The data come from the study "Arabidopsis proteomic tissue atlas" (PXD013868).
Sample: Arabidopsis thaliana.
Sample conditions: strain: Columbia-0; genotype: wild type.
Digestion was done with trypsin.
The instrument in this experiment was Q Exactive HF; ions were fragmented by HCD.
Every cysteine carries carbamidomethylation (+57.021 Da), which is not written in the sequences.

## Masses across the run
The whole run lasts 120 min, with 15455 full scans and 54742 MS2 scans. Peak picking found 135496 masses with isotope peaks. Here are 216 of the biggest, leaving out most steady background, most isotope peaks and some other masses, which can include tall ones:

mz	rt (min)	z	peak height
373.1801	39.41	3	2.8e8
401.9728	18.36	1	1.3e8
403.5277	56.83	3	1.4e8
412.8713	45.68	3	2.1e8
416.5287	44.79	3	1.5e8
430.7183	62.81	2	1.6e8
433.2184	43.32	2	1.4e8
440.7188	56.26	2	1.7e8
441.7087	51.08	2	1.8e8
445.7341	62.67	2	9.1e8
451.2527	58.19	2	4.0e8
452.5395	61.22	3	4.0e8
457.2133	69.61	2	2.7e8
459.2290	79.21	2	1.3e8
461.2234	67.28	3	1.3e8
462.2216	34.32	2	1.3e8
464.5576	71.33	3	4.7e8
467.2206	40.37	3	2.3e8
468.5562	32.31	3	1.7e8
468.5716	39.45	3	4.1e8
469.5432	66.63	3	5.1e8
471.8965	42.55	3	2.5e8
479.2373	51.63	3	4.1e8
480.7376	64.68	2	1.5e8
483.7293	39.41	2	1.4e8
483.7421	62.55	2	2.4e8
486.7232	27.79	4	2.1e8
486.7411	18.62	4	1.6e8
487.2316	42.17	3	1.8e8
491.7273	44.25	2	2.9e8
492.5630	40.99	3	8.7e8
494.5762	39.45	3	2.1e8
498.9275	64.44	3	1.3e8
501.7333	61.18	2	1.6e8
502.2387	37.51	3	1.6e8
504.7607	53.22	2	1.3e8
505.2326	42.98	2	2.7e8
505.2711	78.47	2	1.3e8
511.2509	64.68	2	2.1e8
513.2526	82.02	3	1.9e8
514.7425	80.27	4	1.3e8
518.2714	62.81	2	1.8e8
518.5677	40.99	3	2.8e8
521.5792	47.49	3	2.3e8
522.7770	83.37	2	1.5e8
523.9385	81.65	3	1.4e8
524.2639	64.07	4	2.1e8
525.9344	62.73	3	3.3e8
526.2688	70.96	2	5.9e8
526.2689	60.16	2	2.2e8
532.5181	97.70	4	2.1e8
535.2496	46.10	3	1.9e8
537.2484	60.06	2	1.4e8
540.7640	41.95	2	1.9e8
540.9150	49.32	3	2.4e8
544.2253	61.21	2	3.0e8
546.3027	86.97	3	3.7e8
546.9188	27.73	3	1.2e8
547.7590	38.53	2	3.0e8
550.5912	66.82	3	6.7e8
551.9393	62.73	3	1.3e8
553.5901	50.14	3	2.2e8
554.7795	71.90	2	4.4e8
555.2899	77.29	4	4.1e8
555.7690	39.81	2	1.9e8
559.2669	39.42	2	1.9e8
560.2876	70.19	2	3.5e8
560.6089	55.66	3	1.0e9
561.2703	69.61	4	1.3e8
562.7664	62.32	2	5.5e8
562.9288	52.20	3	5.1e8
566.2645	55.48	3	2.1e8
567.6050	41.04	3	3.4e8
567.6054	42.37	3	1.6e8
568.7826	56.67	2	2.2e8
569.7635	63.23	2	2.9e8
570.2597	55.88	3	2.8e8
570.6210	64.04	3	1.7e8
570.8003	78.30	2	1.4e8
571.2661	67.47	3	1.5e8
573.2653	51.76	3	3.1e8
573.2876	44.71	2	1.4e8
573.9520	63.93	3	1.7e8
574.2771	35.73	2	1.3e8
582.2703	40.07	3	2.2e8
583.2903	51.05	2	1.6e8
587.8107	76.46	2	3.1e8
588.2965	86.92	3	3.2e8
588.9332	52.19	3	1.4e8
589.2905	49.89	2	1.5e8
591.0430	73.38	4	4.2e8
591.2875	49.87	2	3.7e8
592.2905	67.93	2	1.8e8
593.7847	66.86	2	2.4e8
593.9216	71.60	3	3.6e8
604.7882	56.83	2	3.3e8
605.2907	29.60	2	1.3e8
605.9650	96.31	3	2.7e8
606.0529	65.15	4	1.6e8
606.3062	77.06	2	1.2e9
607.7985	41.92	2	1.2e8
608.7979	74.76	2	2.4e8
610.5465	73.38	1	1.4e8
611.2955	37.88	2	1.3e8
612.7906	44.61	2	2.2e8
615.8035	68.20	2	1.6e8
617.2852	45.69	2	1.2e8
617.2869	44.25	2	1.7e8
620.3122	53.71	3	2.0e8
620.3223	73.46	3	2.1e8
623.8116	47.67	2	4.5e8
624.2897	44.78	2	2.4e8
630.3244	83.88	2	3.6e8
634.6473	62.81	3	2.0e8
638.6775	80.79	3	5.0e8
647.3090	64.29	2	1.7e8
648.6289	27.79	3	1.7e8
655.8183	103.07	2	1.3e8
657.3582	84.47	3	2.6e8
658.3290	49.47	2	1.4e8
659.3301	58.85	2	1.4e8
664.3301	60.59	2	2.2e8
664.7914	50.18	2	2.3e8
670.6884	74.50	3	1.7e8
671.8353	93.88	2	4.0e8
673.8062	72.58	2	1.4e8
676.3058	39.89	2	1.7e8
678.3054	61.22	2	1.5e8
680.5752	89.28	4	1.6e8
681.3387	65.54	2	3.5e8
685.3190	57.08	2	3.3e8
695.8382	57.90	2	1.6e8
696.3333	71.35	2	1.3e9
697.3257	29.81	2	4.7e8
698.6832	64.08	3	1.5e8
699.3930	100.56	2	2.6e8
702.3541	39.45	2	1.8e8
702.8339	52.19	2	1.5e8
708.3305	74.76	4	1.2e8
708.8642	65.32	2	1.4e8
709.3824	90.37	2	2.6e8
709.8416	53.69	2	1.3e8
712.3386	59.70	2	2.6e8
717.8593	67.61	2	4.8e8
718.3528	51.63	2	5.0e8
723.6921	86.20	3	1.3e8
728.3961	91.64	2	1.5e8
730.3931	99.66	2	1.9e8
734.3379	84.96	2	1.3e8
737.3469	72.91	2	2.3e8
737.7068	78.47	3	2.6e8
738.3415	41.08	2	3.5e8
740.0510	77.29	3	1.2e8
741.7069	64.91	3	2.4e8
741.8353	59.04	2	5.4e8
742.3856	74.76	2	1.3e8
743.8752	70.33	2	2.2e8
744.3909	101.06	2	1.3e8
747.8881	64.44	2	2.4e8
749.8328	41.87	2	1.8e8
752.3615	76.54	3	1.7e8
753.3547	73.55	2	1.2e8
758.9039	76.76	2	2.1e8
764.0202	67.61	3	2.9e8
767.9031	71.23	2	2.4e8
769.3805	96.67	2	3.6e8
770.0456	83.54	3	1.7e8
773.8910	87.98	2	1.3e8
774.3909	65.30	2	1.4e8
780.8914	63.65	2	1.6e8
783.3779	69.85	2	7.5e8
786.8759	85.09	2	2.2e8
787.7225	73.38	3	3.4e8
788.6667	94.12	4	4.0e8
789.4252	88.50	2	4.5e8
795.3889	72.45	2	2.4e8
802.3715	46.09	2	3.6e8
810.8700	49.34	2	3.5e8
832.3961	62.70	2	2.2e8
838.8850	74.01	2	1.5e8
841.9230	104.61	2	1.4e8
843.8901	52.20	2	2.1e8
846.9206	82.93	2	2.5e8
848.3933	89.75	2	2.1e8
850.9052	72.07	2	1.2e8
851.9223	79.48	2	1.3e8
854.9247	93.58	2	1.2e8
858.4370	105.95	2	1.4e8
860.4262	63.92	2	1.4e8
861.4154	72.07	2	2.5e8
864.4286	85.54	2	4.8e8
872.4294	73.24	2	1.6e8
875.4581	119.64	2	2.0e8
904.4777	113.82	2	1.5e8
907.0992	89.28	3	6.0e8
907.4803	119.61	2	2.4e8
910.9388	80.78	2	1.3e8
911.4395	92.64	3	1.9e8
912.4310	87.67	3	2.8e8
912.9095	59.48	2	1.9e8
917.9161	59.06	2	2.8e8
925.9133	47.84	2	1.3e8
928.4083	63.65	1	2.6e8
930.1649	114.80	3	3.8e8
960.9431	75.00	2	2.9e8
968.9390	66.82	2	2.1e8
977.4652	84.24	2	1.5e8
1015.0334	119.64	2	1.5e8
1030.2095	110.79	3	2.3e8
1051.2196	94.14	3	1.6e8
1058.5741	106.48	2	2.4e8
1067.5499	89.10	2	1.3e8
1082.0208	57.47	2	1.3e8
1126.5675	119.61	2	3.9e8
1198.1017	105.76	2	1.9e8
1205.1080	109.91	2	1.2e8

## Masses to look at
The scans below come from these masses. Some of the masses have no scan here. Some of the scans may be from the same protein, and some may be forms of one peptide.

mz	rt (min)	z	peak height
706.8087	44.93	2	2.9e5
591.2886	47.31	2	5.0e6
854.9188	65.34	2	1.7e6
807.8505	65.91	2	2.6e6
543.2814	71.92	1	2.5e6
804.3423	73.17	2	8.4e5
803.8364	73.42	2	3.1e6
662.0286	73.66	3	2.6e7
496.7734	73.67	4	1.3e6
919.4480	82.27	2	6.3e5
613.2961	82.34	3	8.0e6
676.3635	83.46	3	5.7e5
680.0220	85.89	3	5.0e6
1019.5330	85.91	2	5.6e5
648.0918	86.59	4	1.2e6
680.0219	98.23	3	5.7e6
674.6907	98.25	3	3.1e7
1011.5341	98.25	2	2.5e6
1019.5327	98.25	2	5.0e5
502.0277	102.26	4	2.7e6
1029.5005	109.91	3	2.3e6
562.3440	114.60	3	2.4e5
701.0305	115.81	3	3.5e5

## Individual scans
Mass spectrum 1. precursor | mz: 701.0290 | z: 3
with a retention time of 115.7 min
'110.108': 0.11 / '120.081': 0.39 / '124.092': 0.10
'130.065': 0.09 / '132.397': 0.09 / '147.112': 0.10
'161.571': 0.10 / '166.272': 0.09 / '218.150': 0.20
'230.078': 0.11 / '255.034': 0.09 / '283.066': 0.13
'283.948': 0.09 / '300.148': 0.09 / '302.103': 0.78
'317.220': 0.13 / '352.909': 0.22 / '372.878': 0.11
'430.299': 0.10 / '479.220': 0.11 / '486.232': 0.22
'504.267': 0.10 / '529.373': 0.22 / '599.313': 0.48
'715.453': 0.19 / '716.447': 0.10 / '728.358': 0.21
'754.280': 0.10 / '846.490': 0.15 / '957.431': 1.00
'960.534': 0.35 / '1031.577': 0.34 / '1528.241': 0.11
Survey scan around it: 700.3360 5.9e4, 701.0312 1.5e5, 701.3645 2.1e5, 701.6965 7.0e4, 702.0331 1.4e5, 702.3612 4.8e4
Interpreted peaks:
  147.11 y1
  218.15 y2
  317.22 y3
  430.30 y4
  529.37 y5
  715.45 y6
  846.49 y7
  960.53 y8
  1031.58 y9
  486.23 b4
  599.31 b5
  728.36 b6
  957.43 b8
  479.22 b8(2+)
  230.08 internal-ND
Match: REEALENDLANMWVLVAK
Certainty: very high, 99%

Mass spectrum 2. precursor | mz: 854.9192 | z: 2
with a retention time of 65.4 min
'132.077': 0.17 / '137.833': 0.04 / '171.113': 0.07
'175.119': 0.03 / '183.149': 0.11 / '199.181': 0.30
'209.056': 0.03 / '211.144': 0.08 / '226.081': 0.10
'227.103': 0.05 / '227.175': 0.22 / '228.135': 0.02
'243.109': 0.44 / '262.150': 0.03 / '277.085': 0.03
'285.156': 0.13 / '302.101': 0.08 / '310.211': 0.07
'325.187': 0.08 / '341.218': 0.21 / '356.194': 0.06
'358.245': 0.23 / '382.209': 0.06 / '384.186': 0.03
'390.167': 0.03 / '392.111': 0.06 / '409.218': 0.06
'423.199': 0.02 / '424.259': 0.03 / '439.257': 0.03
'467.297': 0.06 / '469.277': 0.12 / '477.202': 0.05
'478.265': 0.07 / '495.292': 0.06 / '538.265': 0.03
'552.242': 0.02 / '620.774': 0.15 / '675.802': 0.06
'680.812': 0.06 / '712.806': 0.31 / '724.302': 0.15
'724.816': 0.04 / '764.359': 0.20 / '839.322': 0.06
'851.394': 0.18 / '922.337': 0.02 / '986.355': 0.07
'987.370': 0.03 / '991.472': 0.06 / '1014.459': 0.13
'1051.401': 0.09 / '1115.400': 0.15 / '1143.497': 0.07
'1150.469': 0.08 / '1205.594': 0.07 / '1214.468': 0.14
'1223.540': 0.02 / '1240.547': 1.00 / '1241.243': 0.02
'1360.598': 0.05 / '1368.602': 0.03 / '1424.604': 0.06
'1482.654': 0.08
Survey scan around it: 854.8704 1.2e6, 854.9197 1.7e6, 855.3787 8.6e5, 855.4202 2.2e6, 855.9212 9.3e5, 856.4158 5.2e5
Interpreted peaks:
  175.12 y1
  262.15 y2
  409.22 y3
  538.27 y4
  764.36 y6
  851.39 y7
  1014.46 y8
  1143.50 y9
  1240.55 y10
  620.77 y10(2+)
  1368.60 y11
  1482.65 y12
  227.18 b2
  341.22 b3
  469.28 b4
  1223.54 y10-NH3
  675.80 y11-H2O(2+)
  199.18 a2
  227.10 internal-PE
  228.14 internal-IN
  243.11 internal-NQ
  356.19 internal-INQ
  390.17 internal-PEY
Match: LINQPEYSPEEFSR
Certainty: high, 90%

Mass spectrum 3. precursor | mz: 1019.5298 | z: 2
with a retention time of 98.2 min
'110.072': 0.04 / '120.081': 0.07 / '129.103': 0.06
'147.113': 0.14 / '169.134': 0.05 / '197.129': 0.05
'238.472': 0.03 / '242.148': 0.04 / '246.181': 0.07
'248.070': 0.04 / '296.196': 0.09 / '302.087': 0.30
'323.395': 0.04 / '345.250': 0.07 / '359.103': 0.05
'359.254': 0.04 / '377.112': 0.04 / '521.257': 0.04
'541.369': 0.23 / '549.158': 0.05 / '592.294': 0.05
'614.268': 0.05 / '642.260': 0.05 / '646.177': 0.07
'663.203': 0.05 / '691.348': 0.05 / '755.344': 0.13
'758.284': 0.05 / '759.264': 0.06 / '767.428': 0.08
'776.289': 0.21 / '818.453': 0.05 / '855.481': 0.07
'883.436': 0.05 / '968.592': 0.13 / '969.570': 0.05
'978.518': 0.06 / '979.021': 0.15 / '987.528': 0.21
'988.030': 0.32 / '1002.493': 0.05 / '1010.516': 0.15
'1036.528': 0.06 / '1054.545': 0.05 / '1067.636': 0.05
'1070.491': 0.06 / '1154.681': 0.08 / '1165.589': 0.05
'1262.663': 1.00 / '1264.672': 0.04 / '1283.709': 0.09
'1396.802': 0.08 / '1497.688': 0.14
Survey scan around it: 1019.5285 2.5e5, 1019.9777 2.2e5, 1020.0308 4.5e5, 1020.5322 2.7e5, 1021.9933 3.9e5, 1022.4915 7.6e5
Interpreted peaks:
  147.11 y1
  246.18 y2
  345.25 y3
  541.37 y5
  855.48 y8
  968.59 y9
  1067.64 y10
  1154.68 y11
  1283.71 y12
  1396.80 y13
  767.43 y14(2+)
  642.26 b5
  755.34 b6
  1070.49 b9
  592.29 b10(2+)
  1497.69 b13
  129.10 y1-H2O
  987.53 parent-CH4SO(2+)
  1010.52 parent-H2O(2+)
  296.20 internal-PVV
  110.07 H immonium
  988.03 parent-CH4SO(2+) isotope
Match: EM(ox)LDHLESVLANEPVVVK
Certainty: very high, 99%

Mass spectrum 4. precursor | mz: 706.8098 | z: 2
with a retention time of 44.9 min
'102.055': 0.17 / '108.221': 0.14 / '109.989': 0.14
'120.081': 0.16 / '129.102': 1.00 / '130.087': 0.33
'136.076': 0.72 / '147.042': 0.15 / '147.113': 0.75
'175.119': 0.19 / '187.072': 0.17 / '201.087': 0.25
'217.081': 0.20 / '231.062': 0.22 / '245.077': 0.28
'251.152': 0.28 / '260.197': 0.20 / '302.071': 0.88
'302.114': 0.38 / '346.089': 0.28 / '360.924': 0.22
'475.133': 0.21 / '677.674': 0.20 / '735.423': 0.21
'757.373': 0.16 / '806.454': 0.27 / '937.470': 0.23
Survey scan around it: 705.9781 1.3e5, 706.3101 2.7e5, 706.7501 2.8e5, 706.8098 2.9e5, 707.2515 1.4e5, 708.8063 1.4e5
Interpreted peaks:
  147.11 y1
  260.20 y2
  806.45 y7
  937.47 y8
  231.06 b2
  346.09 b3
  475.13 b4
  129.10 y1-H2O
  130.09 y1-NH3
  102.06 E immonium
Match: DDDEMMKEGTLK with an M+1 precursor
Certainty: very high, 99%

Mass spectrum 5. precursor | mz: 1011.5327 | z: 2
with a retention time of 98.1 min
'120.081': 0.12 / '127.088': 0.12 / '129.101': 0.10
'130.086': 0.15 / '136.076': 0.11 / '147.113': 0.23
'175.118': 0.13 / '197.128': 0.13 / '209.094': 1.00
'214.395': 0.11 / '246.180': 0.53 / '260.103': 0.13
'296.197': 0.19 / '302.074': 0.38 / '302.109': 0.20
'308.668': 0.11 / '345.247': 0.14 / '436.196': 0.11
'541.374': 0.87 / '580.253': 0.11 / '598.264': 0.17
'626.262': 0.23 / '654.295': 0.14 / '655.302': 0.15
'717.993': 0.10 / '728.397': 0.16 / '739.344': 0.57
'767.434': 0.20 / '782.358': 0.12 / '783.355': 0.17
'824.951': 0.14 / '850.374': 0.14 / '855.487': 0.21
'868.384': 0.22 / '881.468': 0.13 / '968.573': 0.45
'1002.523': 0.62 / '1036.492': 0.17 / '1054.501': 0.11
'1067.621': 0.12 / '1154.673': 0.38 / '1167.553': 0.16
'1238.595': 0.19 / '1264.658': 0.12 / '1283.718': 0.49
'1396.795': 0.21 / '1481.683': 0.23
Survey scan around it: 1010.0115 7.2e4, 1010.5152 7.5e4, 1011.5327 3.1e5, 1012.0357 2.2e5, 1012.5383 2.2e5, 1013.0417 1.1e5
Compared with scan 3, this peptide measures about 15.99 Da lighter. Recurring here: that scan's y3, y5, y8, y9, y11, y12, y13 and y14(2+). Shifted by that mass: scan 3's b5 to 626.26, b6 to 739.34, b9 to 1054.50, b13 to 1481.68.
Interpreted peaks:
  147.11 y1
  246.18 y2
  345.25 y3
  541.37 y5
  855.49 y8
  968.57 y9
  1154.67 y11
  1283.72 y12
  1396.80 y13
  767.43 y14(2+)
  824.95 y15(2+)
  626.26 b5
  739.34 b6
  868.38 b7
  1054.50 b9
  1167.55 b10
  1238.60 b11
  1481.68 b13
  129.10 y1-H2O
  130.09 y1-NH3
  850.37 b7-H2O
  1036.49 b9-H2O
  598.26 a5
  1002.52 parent-H2O(2+)
  197.13 internal-PV
  296.20 internal-PVV
Match: EMLDHLESVLANEPVVVK
Certainty: very high, 99%

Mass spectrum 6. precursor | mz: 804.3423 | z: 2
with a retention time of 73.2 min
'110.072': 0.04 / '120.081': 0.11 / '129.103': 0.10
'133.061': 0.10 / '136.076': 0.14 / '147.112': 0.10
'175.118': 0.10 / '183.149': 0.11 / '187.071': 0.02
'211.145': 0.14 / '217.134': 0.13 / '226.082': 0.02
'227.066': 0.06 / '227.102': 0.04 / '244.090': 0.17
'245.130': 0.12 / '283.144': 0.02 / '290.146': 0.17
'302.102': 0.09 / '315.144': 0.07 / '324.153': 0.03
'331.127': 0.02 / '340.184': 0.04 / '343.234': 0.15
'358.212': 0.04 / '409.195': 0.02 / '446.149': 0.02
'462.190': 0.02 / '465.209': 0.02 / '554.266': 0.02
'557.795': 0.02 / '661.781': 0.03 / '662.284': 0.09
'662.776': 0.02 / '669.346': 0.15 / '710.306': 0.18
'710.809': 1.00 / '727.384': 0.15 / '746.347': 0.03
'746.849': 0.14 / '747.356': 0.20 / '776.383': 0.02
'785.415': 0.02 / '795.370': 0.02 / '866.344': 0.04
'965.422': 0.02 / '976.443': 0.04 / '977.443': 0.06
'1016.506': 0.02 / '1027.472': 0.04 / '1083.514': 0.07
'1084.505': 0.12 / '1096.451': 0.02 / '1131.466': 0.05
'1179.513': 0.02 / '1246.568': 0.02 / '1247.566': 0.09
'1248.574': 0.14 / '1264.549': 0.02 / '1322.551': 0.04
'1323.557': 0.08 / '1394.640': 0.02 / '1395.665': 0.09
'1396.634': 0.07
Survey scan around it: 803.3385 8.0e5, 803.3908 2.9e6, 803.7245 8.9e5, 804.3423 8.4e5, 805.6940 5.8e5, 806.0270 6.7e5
Interpreted peaks:
  175.12 y1
  290.15 y2
  462.19 y4
  866.34 y7
  965.42 y8
  1096.45 y9
  1322.55 y11
  661.78 y11(2+)
  710.31 y12(2+)
  187.07 b2
  662.28 y11(2+) isotope
  710.81 y12(2+) isotope
  1323.56 y11 isotope
Match: GEPPEMVMCIGDDR with an M+2 precursor
Certainty: high, 90%

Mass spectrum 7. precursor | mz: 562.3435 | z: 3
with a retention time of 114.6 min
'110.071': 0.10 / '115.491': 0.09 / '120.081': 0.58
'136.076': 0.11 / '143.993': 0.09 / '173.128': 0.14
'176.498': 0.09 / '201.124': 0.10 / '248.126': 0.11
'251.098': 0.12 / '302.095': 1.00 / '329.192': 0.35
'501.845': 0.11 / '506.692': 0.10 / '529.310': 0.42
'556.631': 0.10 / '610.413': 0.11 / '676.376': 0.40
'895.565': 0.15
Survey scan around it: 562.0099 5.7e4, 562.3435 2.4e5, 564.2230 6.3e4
Interpreted peaks:
  329.19 y3
  529.31 y5
  676.38 y6
  895.57 b9
  173.13 internal-SL-CO
  201.12 internal-SL
  120.08 F immonium
Match: LKVVGLVGELFSLPGR with an M+1 precursor
Certainty: high, 90%

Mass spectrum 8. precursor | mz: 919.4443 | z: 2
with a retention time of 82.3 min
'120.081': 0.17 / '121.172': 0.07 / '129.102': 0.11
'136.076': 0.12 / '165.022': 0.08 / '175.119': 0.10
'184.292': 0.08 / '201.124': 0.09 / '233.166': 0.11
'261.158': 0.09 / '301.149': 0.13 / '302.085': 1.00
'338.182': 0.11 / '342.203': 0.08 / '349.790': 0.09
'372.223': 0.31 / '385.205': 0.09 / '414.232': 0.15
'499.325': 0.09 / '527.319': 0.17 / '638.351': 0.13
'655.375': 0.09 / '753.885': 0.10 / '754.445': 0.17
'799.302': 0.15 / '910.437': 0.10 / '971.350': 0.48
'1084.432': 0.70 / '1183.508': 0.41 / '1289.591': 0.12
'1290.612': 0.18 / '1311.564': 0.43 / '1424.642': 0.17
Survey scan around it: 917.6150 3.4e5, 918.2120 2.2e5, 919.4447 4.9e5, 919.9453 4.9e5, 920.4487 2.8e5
Interpreted peaks:
  175.12 y1
  338.18 y2
  799.30 y6
  971.35 y8
  1084.43 y9
  1183.51 y10
  1311.56 y11
  1424.64 y12
  301.15 b3
  414.23 b4
  527.32 b5
  655.38 b6
  754.45 b7
  638.35 b6-NH3
  499.33 a5
  910.44 parent-H2O(2+)
  342.20 internal-DLL
  385.21 internal-VIGD
  136.08 Y immonium
Match: GKDLLQVIGDCGDEYR
Certainty: very high, 99%

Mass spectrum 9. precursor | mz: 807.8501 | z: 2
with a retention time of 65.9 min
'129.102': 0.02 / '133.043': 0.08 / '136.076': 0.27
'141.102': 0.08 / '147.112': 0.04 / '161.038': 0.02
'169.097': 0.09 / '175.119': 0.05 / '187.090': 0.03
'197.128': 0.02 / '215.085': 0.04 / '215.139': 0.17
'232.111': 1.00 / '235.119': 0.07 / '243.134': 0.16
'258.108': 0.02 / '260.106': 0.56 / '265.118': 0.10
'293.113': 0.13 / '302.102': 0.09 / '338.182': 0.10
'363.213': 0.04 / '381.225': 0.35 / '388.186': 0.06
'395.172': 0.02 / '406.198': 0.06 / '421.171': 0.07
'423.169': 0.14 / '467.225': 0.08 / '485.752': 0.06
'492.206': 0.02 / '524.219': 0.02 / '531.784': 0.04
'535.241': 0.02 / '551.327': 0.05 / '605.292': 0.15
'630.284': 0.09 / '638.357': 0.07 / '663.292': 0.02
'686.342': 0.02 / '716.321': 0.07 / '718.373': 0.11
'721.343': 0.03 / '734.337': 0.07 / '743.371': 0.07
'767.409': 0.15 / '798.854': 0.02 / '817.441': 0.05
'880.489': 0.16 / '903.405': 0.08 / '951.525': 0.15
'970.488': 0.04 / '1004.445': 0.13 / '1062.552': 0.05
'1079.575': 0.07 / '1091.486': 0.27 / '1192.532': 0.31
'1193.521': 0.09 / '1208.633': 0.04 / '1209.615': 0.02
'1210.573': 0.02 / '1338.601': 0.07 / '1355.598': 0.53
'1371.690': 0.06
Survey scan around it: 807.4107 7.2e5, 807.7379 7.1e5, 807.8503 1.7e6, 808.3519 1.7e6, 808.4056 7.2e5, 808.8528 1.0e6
Interpreted peaks:
  175.12 y1
  338.18 y2
  467.23 y3
  630.28 y4
  743.37 y5
  903.41 y6
  1004.45 y7
  1091.49 y8
  1192.53 y9
  1355.60 y10
  260.11 b2
  423.17 b3
  524.22 b4
  133.04 a1
  232.11 a2
  395.17 a3
  798.85 parent-H2O(2+)
  265.12 internal-YT
  293.11 internal-YE
  136.08 Y immonium
Match: CVYTSTCLYEYR
Certainty: very high, 99%
Likely interfering peptide: EIYEQAIESGLPHK (2+), giving y1 147.11, b2 243.13, y3 381.23, b3 406.20, b4 535.24, y5 551.33, b6 734.34, y7 767.41, y8 880.49, y9 951.53, y11 1208.63, y12 1371.69

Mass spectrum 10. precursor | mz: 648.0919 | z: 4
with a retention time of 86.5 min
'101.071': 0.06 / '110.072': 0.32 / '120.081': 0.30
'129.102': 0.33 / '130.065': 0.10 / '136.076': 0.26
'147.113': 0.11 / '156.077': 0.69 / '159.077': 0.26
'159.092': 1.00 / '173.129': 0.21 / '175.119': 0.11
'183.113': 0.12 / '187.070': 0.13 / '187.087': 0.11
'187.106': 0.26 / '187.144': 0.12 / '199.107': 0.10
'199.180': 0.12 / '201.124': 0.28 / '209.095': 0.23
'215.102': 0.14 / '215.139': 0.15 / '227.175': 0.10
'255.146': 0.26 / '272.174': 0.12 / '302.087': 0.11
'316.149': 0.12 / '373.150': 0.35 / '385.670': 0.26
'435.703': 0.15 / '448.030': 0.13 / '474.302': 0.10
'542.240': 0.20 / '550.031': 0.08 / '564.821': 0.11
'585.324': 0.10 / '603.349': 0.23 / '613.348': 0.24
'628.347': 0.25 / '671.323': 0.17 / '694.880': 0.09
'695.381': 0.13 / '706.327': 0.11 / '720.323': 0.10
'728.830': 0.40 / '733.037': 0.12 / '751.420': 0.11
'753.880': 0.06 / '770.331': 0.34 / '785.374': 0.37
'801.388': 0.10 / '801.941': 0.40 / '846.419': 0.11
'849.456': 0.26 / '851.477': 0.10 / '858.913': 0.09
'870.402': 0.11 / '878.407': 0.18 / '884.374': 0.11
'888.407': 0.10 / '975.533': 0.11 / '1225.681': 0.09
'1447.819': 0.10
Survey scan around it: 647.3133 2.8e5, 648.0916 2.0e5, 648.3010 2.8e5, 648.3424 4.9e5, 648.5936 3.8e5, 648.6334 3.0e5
Interpreted peaks:
  156.08 y1
  255.15 y2
  628.35 y5
  564.82 y9(2+)
  1225.68 y10
  613.35 y10(2+)
  694.88 y11(2+)
  751.42 y12(2+)
  801.94 y13(2+)
  851.48 y14(2+)
  201.12 b2
  888.41 b9
  183.11 b2-H2O
  870.40 b9-H2O
  173.13 a2
  101.07 Q immonium
  110.07 H immonium
  136.08 Y immonium
  695.38 y11(2+) isotope
Match: ISAQTDANSVTLYPHHILPYLVH
Certainty: very high, 99%

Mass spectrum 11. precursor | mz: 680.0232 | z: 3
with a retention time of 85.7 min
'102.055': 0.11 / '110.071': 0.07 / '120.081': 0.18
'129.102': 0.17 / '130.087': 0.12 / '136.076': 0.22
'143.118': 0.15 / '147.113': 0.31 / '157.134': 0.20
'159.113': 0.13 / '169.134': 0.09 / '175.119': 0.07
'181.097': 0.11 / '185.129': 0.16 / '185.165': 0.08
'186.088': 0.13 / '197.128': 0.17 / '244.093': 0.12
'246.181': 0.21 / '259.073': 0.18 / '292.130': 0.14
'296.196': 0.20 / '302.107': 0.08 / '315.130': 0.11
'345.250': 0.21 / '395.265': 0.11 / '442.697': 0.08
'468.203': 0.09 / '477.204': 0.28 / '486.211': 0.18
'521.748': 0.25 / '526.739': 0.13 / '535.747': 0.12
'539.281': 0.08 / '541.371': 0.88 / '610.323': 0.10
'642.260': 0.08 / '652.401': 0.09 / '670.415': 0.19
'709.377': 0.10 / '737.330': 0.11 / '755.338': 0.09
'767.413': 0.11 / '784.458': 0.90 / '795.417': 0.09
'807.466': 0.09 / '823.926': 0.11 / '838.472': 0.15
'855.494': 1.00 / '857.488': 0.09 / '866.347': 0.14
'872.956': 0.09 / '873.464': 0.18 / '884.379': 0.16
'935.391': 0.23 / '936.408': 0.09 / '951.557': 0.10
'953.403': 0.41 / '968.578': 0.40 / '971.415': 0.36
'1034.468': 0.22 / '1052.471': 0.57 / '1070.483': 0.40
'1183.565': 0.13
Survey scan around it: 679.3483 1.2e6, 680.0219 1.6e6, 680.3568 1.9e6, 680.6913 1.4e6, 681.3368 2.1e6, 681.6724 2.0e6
Same neutral mass as scan 3, in a different charge state, but 13 min earlier. Shared peaks include scan 3's b6, b9, y1, y2, y3, y5, y8 and y9.
Interpreted peaks:
  147.11 y1
  246.18 y2
  345.25 y3
  541.37 y5
  670.42 y6
  784.46 y7
  855.49 y8
  968.58 y9
  642.26 b5
  755.34 b6
  884.38 b7
  442.70 b7(2+)
  971.42 b8
  486.21 b8(2+)
  1070.48 b9
  535.75 b9(2+)
  1183.57 b10
  129.10 y1-H2O
  130.09 y1-NH3
  652.40 y6-H2O
  838.47 y8-NH3
  951.56 y9-NH3
  259.07 b2-H2O
  737.33 b6-H2O
  953.40 b8-H2O
  477.20 b8-H2O(2+)
  1052.47 b9-H2O
  526.74 b9-H2O(2+)
  102.06 a1
  157.13 internal-LA-CO
  169.13 internal-PV-CO
  185.13 internal-LA
  186.09 internal-AN
  197.13 internal-PV
  244.09 internal-NE
  296.20 internal-PVV
  315.13 internal-ANE
  395.27 internal-PVVV
  110.07 H immonium
Match: EM(ox)LDHLESVLANEPVVVK
Certainty: very high, 99%

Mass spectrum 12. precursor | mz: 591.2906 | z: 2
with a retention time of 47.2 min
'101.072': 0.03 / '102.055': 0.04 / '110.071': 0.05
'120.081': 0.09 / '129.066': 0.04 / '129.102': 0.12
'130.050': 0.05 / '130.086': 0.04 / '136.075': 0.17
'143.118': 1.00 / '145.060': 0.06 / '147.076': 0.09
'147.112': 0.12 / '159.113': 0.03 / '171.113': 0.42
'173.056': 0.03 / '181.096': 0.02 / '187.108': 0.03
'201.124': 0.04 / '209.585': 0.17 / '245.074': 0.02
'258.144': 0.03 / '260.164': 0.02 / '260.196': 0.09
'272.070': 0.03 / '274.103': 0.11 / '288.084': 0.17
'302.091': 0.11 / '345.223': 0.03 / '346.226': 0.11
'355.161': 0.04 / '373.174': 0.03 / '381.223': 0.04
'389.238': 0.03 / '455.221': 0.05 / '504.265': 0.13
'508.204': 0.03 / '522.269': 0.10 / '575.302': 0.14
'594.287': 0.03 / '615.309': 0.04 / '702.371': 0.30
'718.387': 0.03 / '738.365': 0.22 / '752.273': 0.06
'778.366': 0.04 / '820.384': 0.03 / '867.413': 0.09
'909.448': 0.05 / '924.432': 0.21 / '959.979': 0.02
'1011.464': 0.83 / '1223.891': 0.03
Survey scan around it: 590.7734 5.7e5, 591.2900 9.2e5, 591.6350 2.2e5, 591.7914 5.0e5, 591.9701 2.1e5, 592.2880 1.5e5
Interpreted peaks:
  147.11 y1
  260.20 y2
  389.24 y3
  504.27 y4
  575.30 y5
  738.37 y6
  867.41 y7
  924.43 y8
  1011.46 y9
  171.11 b2
  258.14 b3
  129.10 y1-H2O
  130.09 y1-NH3
  143.12 a2
  145.06 internal-SG
  159.11 internal-VS-CO
  187.11 internal-VS
  245.07 internal-DE
  274.10 internal-SGE
  373.17 internal-VSGE
  102.06 E immonium
  136.08 Y immonium
Match: AVSGEYADELK
Certainty: very high, 99%

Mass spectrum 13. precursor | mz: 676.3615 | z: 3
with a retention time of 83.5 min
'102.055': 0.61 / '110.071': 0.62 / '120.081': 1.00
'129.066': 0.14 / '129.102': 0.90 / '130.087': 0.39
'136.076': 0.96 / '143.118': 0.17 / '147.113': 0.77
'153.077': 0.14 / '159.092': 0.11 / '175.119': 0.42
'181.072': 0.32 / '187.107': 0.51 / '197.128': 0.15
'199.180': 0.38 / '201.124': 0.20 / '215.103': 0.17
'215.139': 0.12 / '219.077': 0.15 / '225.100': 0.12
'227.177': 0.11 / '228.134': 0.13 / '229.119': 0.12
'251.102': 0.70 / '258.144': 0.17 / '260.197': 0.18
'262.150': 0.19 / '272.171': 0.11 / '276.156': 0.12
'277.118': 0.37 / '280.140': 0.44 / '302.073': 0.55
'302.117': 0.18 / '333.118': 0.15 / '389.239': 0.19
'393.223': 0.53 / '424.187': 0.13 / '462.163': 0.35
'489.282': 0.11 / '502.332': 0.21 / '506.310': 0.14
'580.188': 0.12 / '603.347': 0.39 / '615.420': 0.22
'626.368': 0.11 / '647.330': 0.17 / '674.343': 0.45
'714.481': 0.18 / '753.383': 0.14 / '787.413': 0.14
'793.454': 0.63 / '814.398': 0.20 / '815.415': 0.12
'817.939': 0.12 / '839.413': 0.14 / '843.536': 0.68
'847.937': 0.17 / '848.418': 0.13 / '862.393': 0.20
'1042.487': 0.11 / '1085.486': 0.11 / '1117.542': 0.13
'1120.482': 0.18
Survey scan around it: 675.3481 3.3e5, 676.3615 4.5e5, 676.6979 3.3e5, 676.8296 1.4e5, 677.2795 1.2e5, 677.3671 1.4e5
Interpreted peaks:
  147.11 y1
  502.33 y4
  615.42 y5
  714.48 y6
  843.54 y7
  817.94 y14(2+)
  181.07 b1
  280.14 b2
  393.22 b3
  506.31 b4
  1085.49 b9
  129.10 y1-H2O
  130.09 y1-NH3
  153.08 a1
  102.06 E immonium
  110.07 H immonium
  136.08 Y immonium
Match: (carb)-HVILYEDGDVEVLNLKK
Certainty: high, 90%

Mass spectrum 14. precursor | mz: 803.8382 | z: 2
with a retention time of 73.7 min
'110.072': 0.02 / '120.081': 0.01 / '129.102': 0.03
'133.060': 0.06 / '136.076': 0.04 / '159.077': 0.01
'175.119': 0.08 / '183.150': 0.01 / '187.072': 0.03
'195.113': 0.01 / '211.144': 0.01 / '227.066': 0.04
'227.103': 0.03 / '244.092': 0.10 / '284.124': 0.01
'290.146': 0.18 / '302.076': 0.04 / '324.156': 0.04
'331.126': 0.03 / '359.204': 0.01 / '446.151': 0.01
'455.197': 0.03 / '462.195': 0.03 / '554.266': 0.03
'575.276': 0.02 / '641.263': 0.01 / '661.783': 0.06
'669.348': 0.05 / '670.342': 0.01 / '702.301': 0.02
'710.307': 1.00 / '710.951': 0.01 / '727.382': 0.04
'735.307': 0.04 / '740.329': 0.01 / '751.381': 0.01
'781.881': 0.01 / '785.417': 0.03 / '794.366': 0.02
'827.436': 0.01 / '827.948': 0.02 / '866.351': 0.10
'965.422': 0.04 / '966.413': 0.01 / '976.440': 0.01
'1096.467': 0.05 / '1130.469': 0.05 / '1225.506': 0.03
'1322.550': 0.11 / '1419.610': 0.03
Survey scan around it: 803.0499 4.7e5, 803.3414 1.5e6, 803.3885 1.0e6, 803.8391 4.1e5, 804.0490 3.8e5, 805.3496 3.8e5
Interpreted peaks:
  175.12 y1
  290.15 y2
  462.20 y4
  575.28 y5
  735.31 y6
  866.35 y7
  965.42 y8
  1096.47 y9
  1225.51 y10
  1322.55 y11
  661.78 y11(2+)
  1419.61 y12
  710.31 y12(2+)
  187.07 b2
  284.12 b3
  641.26 b6
  740.33 b7
  159.08 a2
  195.11 internal-PP
  227.10 internal-EP
  324.16 internal-EPP
  455.20 internal-PPEM
  554.27 internal-PPEMV
Match: GEPPEMVMCIGDDR with an M+1 precursor
Certainty: very high, 99%

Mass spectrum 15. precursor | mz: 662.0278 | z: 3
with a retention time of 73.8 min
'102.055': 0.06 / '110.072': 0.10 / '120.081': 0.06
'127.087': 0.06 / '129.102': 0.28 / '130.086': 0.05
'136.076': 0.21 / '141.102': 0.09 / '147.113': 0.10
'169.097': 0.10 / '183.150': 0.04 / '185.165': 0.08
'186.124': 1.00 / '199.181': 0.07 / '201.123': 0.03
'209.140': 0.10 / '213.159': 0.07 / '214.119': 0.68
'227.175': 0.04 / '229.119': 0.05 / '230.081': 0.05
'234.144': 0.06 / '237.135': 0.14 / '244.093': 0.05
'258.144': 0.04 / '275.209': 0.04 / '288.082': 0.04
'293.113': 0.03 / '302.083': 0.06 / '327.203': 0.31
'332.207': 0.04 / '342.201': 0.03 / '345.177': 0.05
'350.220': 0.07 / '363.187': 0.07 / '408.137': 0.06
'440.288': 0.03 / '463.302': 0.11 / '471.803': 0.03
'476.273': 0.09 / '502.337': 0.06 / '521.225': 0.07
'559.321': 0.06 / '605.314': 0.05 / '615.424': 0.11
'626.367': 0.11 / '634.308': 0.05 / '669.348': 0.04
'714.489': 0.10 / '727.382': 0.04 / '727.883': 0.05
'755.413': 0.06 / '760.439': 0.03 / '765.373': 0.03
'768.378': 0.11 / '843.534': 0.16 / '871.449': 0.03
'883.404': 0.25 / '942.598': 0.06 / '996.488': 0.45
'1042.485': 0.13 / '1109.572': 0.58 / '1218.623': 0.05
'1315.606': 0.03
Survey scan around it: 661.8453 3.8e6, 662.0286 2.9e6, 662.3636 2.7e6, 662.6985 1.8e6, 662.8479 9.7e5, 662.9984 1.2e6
Compared with scan 13, this peptide measures about 43.00 Da lighter. The peaks in common include that scan's y1, y4, y5, y6 and y7. Moved by the same mass: that scan's b2 to 237.14, b3 to 350.22, b4 to 463.30, b9 to 1042.49.
Interpreted peaks:
  147.11 y1
  275.21 y2
  502.34 y4
  615.42 y5
  714.49 y6
  843.53 y7
  942.60 y8
  471.80 y8(2+)
  237.14 b2
  350.22 b3
  463.30 b4
  626.37 b5
  755.41 b6
  1042.49 b9
  129.10 y1-H2O
  130.09 y1-NH3
  332.21 b3-H2O
  209.14 a2
  288.08 internal-DGD
  327.20 internal-VLN
  342.20 internal-EVL
  440.29 internal-VLNL
  521.23 internal-LYED
  102.06 E immonium
  110.07 H immonium
  136.08 Y immonium
Match: HVILYEDGDVEVLNLKK
Certainty: very high, 99%

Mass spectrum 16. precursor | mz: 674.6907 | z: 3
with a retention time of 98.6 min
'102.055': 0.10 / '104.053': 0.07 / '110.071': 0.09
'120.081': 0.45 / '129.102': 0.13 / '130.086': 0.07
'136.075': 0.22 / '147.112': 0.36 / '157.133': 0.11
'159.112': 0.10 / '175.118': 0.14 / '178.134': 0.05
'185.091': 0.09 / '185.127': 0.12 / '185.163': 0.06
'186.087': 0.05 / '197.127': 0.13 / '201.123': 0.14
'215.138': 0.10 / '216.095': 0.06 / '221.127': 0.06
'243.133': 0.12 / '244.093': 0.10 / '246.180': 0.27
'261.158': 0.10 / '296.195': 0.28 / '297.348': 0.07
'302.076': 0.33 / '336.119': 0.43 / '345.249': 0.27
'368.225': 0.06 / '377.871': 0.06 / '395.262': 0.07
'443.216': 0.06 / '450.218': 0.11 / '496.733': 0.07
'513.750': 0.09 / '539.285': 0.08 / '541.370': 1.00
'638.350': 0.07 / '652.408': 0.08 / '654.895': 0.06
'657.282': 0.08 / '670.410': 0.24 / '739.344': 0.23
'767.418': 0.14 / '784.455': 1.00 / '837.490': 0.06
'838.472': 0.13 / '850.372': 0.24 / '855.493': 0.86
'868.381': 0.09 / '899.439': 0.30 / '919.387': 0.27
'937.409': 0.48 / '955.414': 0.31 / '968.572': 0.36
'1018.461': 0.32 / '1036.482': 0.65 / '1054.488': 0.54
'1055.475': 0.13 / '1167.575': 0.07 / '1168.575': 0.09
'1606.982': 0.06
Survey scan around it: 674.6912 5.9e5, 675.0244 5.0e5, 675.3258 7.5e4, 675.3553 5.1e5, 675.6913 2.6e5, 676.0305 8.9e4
Same neutral mass as scan 5, at another charge and at about the same time. Shared peaks include that scan's b9, b10, y1, y2, y3, y5, y8 and y9.
Interpreted peaks:
  147.11 y1
  246.18 y2
  345.25 y3
  541.37 y5
  670.41 y6
  784.46 y7
  855.49 y8
  968.57 y9
  739.34 b6
  868.38 b7
  955.41 b8
  1054.49 b9
  1167.58 b10
  129.10 y1-H2O
  130.09 y1-NH3
  652.41 y6-H2O
  767.42 y7-NH3
  837.49 y8-H2O
  838.47 y8-NH3
  850.37 b7-H2O
  937.41 b8-H2O
  1036.48 b9-H2O
  102.06 a1
  157.13 internal-LA-CO
  185.13 internal-LA
  186.09 internal-AN
  197.13 internal-PV
  215.14 internal-LE-CO
  216.10 internal-NE-CO
  243.13 internal-LE
  244.09 internal-NE
  296.20 internal-PVV
  395.26 internal-PVVV
  104.05 M immonium
  110.07 H immonium
  1168.58 b10 isotope
Match: EMLDHLESVLANEPVVVK
Certainty: very high, 99%

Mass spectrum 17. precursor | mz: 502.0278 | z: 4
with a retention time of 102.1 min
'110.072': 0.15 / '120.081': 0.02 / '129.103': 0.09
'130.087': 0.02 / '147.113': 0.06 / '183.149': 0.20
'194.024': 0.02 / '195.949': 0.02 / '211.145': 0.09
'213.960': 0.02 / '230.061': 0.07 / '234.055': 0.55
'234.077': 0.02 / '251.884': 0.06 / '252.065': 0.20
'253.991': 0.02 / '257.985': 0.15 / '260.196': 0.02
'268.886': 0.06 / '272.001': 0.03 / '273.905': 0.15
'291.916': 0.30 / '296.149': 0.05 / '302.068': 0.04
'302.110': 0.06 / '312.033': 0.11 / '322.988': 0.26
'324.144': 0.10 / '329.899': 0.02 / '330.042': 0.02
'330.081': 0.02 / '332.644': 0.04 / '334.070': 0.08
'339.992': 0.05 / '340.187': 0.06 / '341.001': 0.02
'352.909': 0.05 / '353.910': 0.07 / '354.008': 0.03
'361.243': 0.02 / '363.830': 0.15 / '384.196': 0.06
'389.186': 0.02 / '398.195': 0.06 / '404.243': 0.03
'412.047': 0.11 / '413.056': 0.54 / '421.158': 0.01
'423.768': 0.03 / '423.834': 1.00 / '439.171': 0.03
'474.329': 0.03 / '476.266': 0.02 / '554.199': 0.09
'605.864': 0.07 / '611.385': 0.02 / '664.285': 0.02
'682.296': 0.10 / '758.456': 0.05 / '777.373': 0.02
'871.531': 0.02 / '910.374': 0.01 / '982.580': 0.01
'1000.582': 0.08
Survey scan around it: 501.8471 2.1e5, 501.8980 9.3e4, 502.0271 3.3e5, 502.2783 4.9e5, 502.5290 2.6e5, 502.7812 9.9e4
Interpreted peaks:
  147.11 y1
  260.20 y2
  361.24 y3
  474.33 y4
  611.39 y5
  758.46 y6
  871.53 y7
  1000.58 y8
  605.86 y10(2+)
  404.24 y10(3+)
  324.14 b2
  439.17 b3
  554.20 b4
  682.30 b5
  398.20 b6(2+)
  129.10 y1-H2O
  130.09 y1-NH3
  982.58 y8-H2O
  421.16 b3-H2O
  664.29 b5-H2O
  332.64 b5-H2O(2+)
  777.37 b6-H2O
  389.19 b6-H2O(2+)
  296.15 a2
  110.07 H immonium
  120.08 F immonium
Match: HWDDKIPIEIFHLTLK
Certainty: very high, 99%

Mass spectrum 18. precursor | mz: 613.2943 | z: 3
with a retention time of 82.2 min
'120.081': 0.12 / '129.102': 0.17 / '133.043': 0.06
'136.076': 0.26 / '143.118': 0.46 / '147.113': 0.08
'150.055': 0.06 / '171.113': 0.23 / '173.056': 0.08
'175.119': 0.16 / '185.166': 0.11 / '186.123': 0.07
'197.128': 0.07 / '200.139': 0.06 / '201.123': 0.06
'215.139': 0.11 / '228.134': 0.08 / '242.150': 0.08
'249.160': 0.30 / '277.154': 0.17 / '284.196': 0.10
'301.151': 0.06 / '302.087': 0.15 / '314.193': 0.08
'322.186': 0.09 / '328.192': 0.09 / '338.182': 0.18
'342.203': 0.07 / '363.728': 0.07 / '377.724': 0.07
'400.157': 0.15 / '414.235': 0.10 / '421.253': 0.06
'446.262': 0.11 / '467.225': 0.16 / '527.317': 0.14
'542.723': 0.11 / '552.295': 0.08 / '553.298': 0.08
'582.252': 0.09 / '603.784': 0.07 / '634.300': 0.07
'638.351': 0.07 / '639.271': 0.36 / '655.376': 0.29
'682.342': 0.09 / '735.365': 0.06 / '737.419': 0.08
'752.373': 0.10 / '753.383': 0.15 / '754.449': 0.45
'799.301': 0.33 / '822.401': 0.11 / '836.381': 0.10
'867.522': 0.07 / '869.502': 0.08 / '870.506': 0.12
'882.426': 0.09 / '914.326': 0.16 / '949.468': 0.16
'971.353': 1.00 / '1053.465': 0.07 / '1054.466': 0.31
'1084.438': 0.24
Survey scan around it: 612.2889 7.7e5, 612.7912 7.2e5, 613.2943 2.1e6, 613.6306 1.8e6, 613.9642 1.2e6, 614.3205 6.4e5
The same neutral mass as scan 8, at another charge and at about the same time. Recurring here: scan 8's b5, b6, b7, y1, y2, y6, y8 and y9.
Interpreted peaks:
  175.12 y1
  338.18 y2
  467.23 y3
  582.25 y4
  639.27 y5
  799.30 y6
  400.16 y6(2+)
  914.33 y7
  971.35 y8
  1084.44 y9
  542.72 y9(2+)
  186.12 b2
  301.15 b3
  414.24 b4
  527.32 b5
  655.38 b6
  328.19 b6(2+)
  754.45 b7
  377.72 b7(2+)
  867.52 b8
  882.43 y15-NH3(2+)
  638.35 b6-NH3
  737.42 b7-NH3
  173.06 internal-GD
  242.15 internal-LQ
  342.20 internal-DLL
  133.04 C(cam) immonium
  136.08 Y immonium
Match: GKDLLQVIGDCGDEYR
Certainty: very high, 99%
Likely interfering peptide: GLGDEAEMVFR (2+), giving b2 171.11, b3 228.13, y2 322.19, y3 421.25, y4 552.30, y6 752.37, y9 1053.47

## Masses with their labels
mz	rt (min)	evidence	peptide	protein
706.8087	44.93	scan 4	DDDEMMKEGTLK with an M+1 precursor	PDS5A
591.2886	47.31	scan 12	AVSGEYADELK	KIN7D
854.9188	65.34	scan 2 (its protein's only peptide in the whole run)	LINQPEYSPEEFSR	At2g47020 (rests on one peptide)
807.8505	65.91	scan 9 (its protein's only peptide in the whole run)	CVYTSTCLYEYR	At1g16860 (rests on one peptide)
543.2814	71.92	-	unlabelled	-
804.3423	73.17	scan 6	GEPPEMVMCIGDDR with an M+2 precursor	TPS8
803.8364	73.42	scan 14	GEPPEMVMCIGDDR with an M+1 precursor	TPS8
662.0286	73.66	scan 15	HVILYEDGDVEVLNLKK	PDS5A
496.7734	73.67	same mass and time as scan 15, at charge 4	HVILYEDGDVEVLNLKK	PDS5A
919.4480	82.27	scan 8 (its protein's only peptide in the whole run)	GKDLLQVIGDCGDEYR	hypothetical protein (A0A7G2EEC1) (rests on one peptide)
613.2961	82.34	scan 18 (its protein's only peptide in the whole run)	GKDLLQVIGDCGDEYR	hypothetical protein (A0A7G2EEC1) (rests on one peptide)
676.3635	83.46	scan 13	(carb)-HVILYEDGDVEVLNLKK	PDS5A
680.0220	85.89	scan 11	EM(ox)LDHLESVLANEPVVVK	TPS8
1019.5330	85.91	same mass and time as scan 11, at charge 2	EM(ox)LDHLESVLANEPVVVK	TPS8
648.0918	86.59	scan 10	ISAQTDANSVTLYPHHILPYLVH	PDS5A
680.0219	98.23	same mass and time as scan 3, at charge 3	EM(ox)LDHLESVLANEPVVVK	TPS8
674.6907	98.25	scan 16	EMLDHLESVLANEPVVVK	TPS8
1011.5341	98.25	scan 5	EMLDHLESVLANEPVVVK	TPS8
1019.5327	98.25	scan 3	EM(ox)LDHLESVLANEPVVVK	TPS8
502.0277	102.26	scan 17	HWDDKIPIEIFHLTLK	PDS5A
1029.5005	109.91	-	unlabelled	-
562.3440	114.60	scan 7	LKVVGLVGELFSLPGR with an M+1 precursor	PDS5A
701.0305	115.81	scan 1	REEALENDLANMWVLVAK	KIN7D (or a close relative)

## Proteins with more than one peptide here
- Scans 1 and 12: 2 peptides of Kinesin-like protein KIN-7D, mitochondrial (KIN7D, Q8W5R5). These scans cover residues 731-741 and 904-921 of its 1055 residues. 1 of the peptides could also come from a close relative.
- Scans 3, 5, 6, 11, 14 and 16: 2 peptides of Probable alpha,alpha-trehalose-phosphate synthase [UDP-forming] 8 (TPS8, Q0WUI9). These scans cover residues 721-738 and 768-781 of its 856 residues.
- Scans 4, 7, 10, 13, 15 and 17: 5 peptides of Sister chromatid cohesion protein PDS5 homolog A (PDS5A, B6EUB3). These scans cover residues 283-298, 659-670, 867-882, 950-972 and 1397-1413 of its 1605 residues.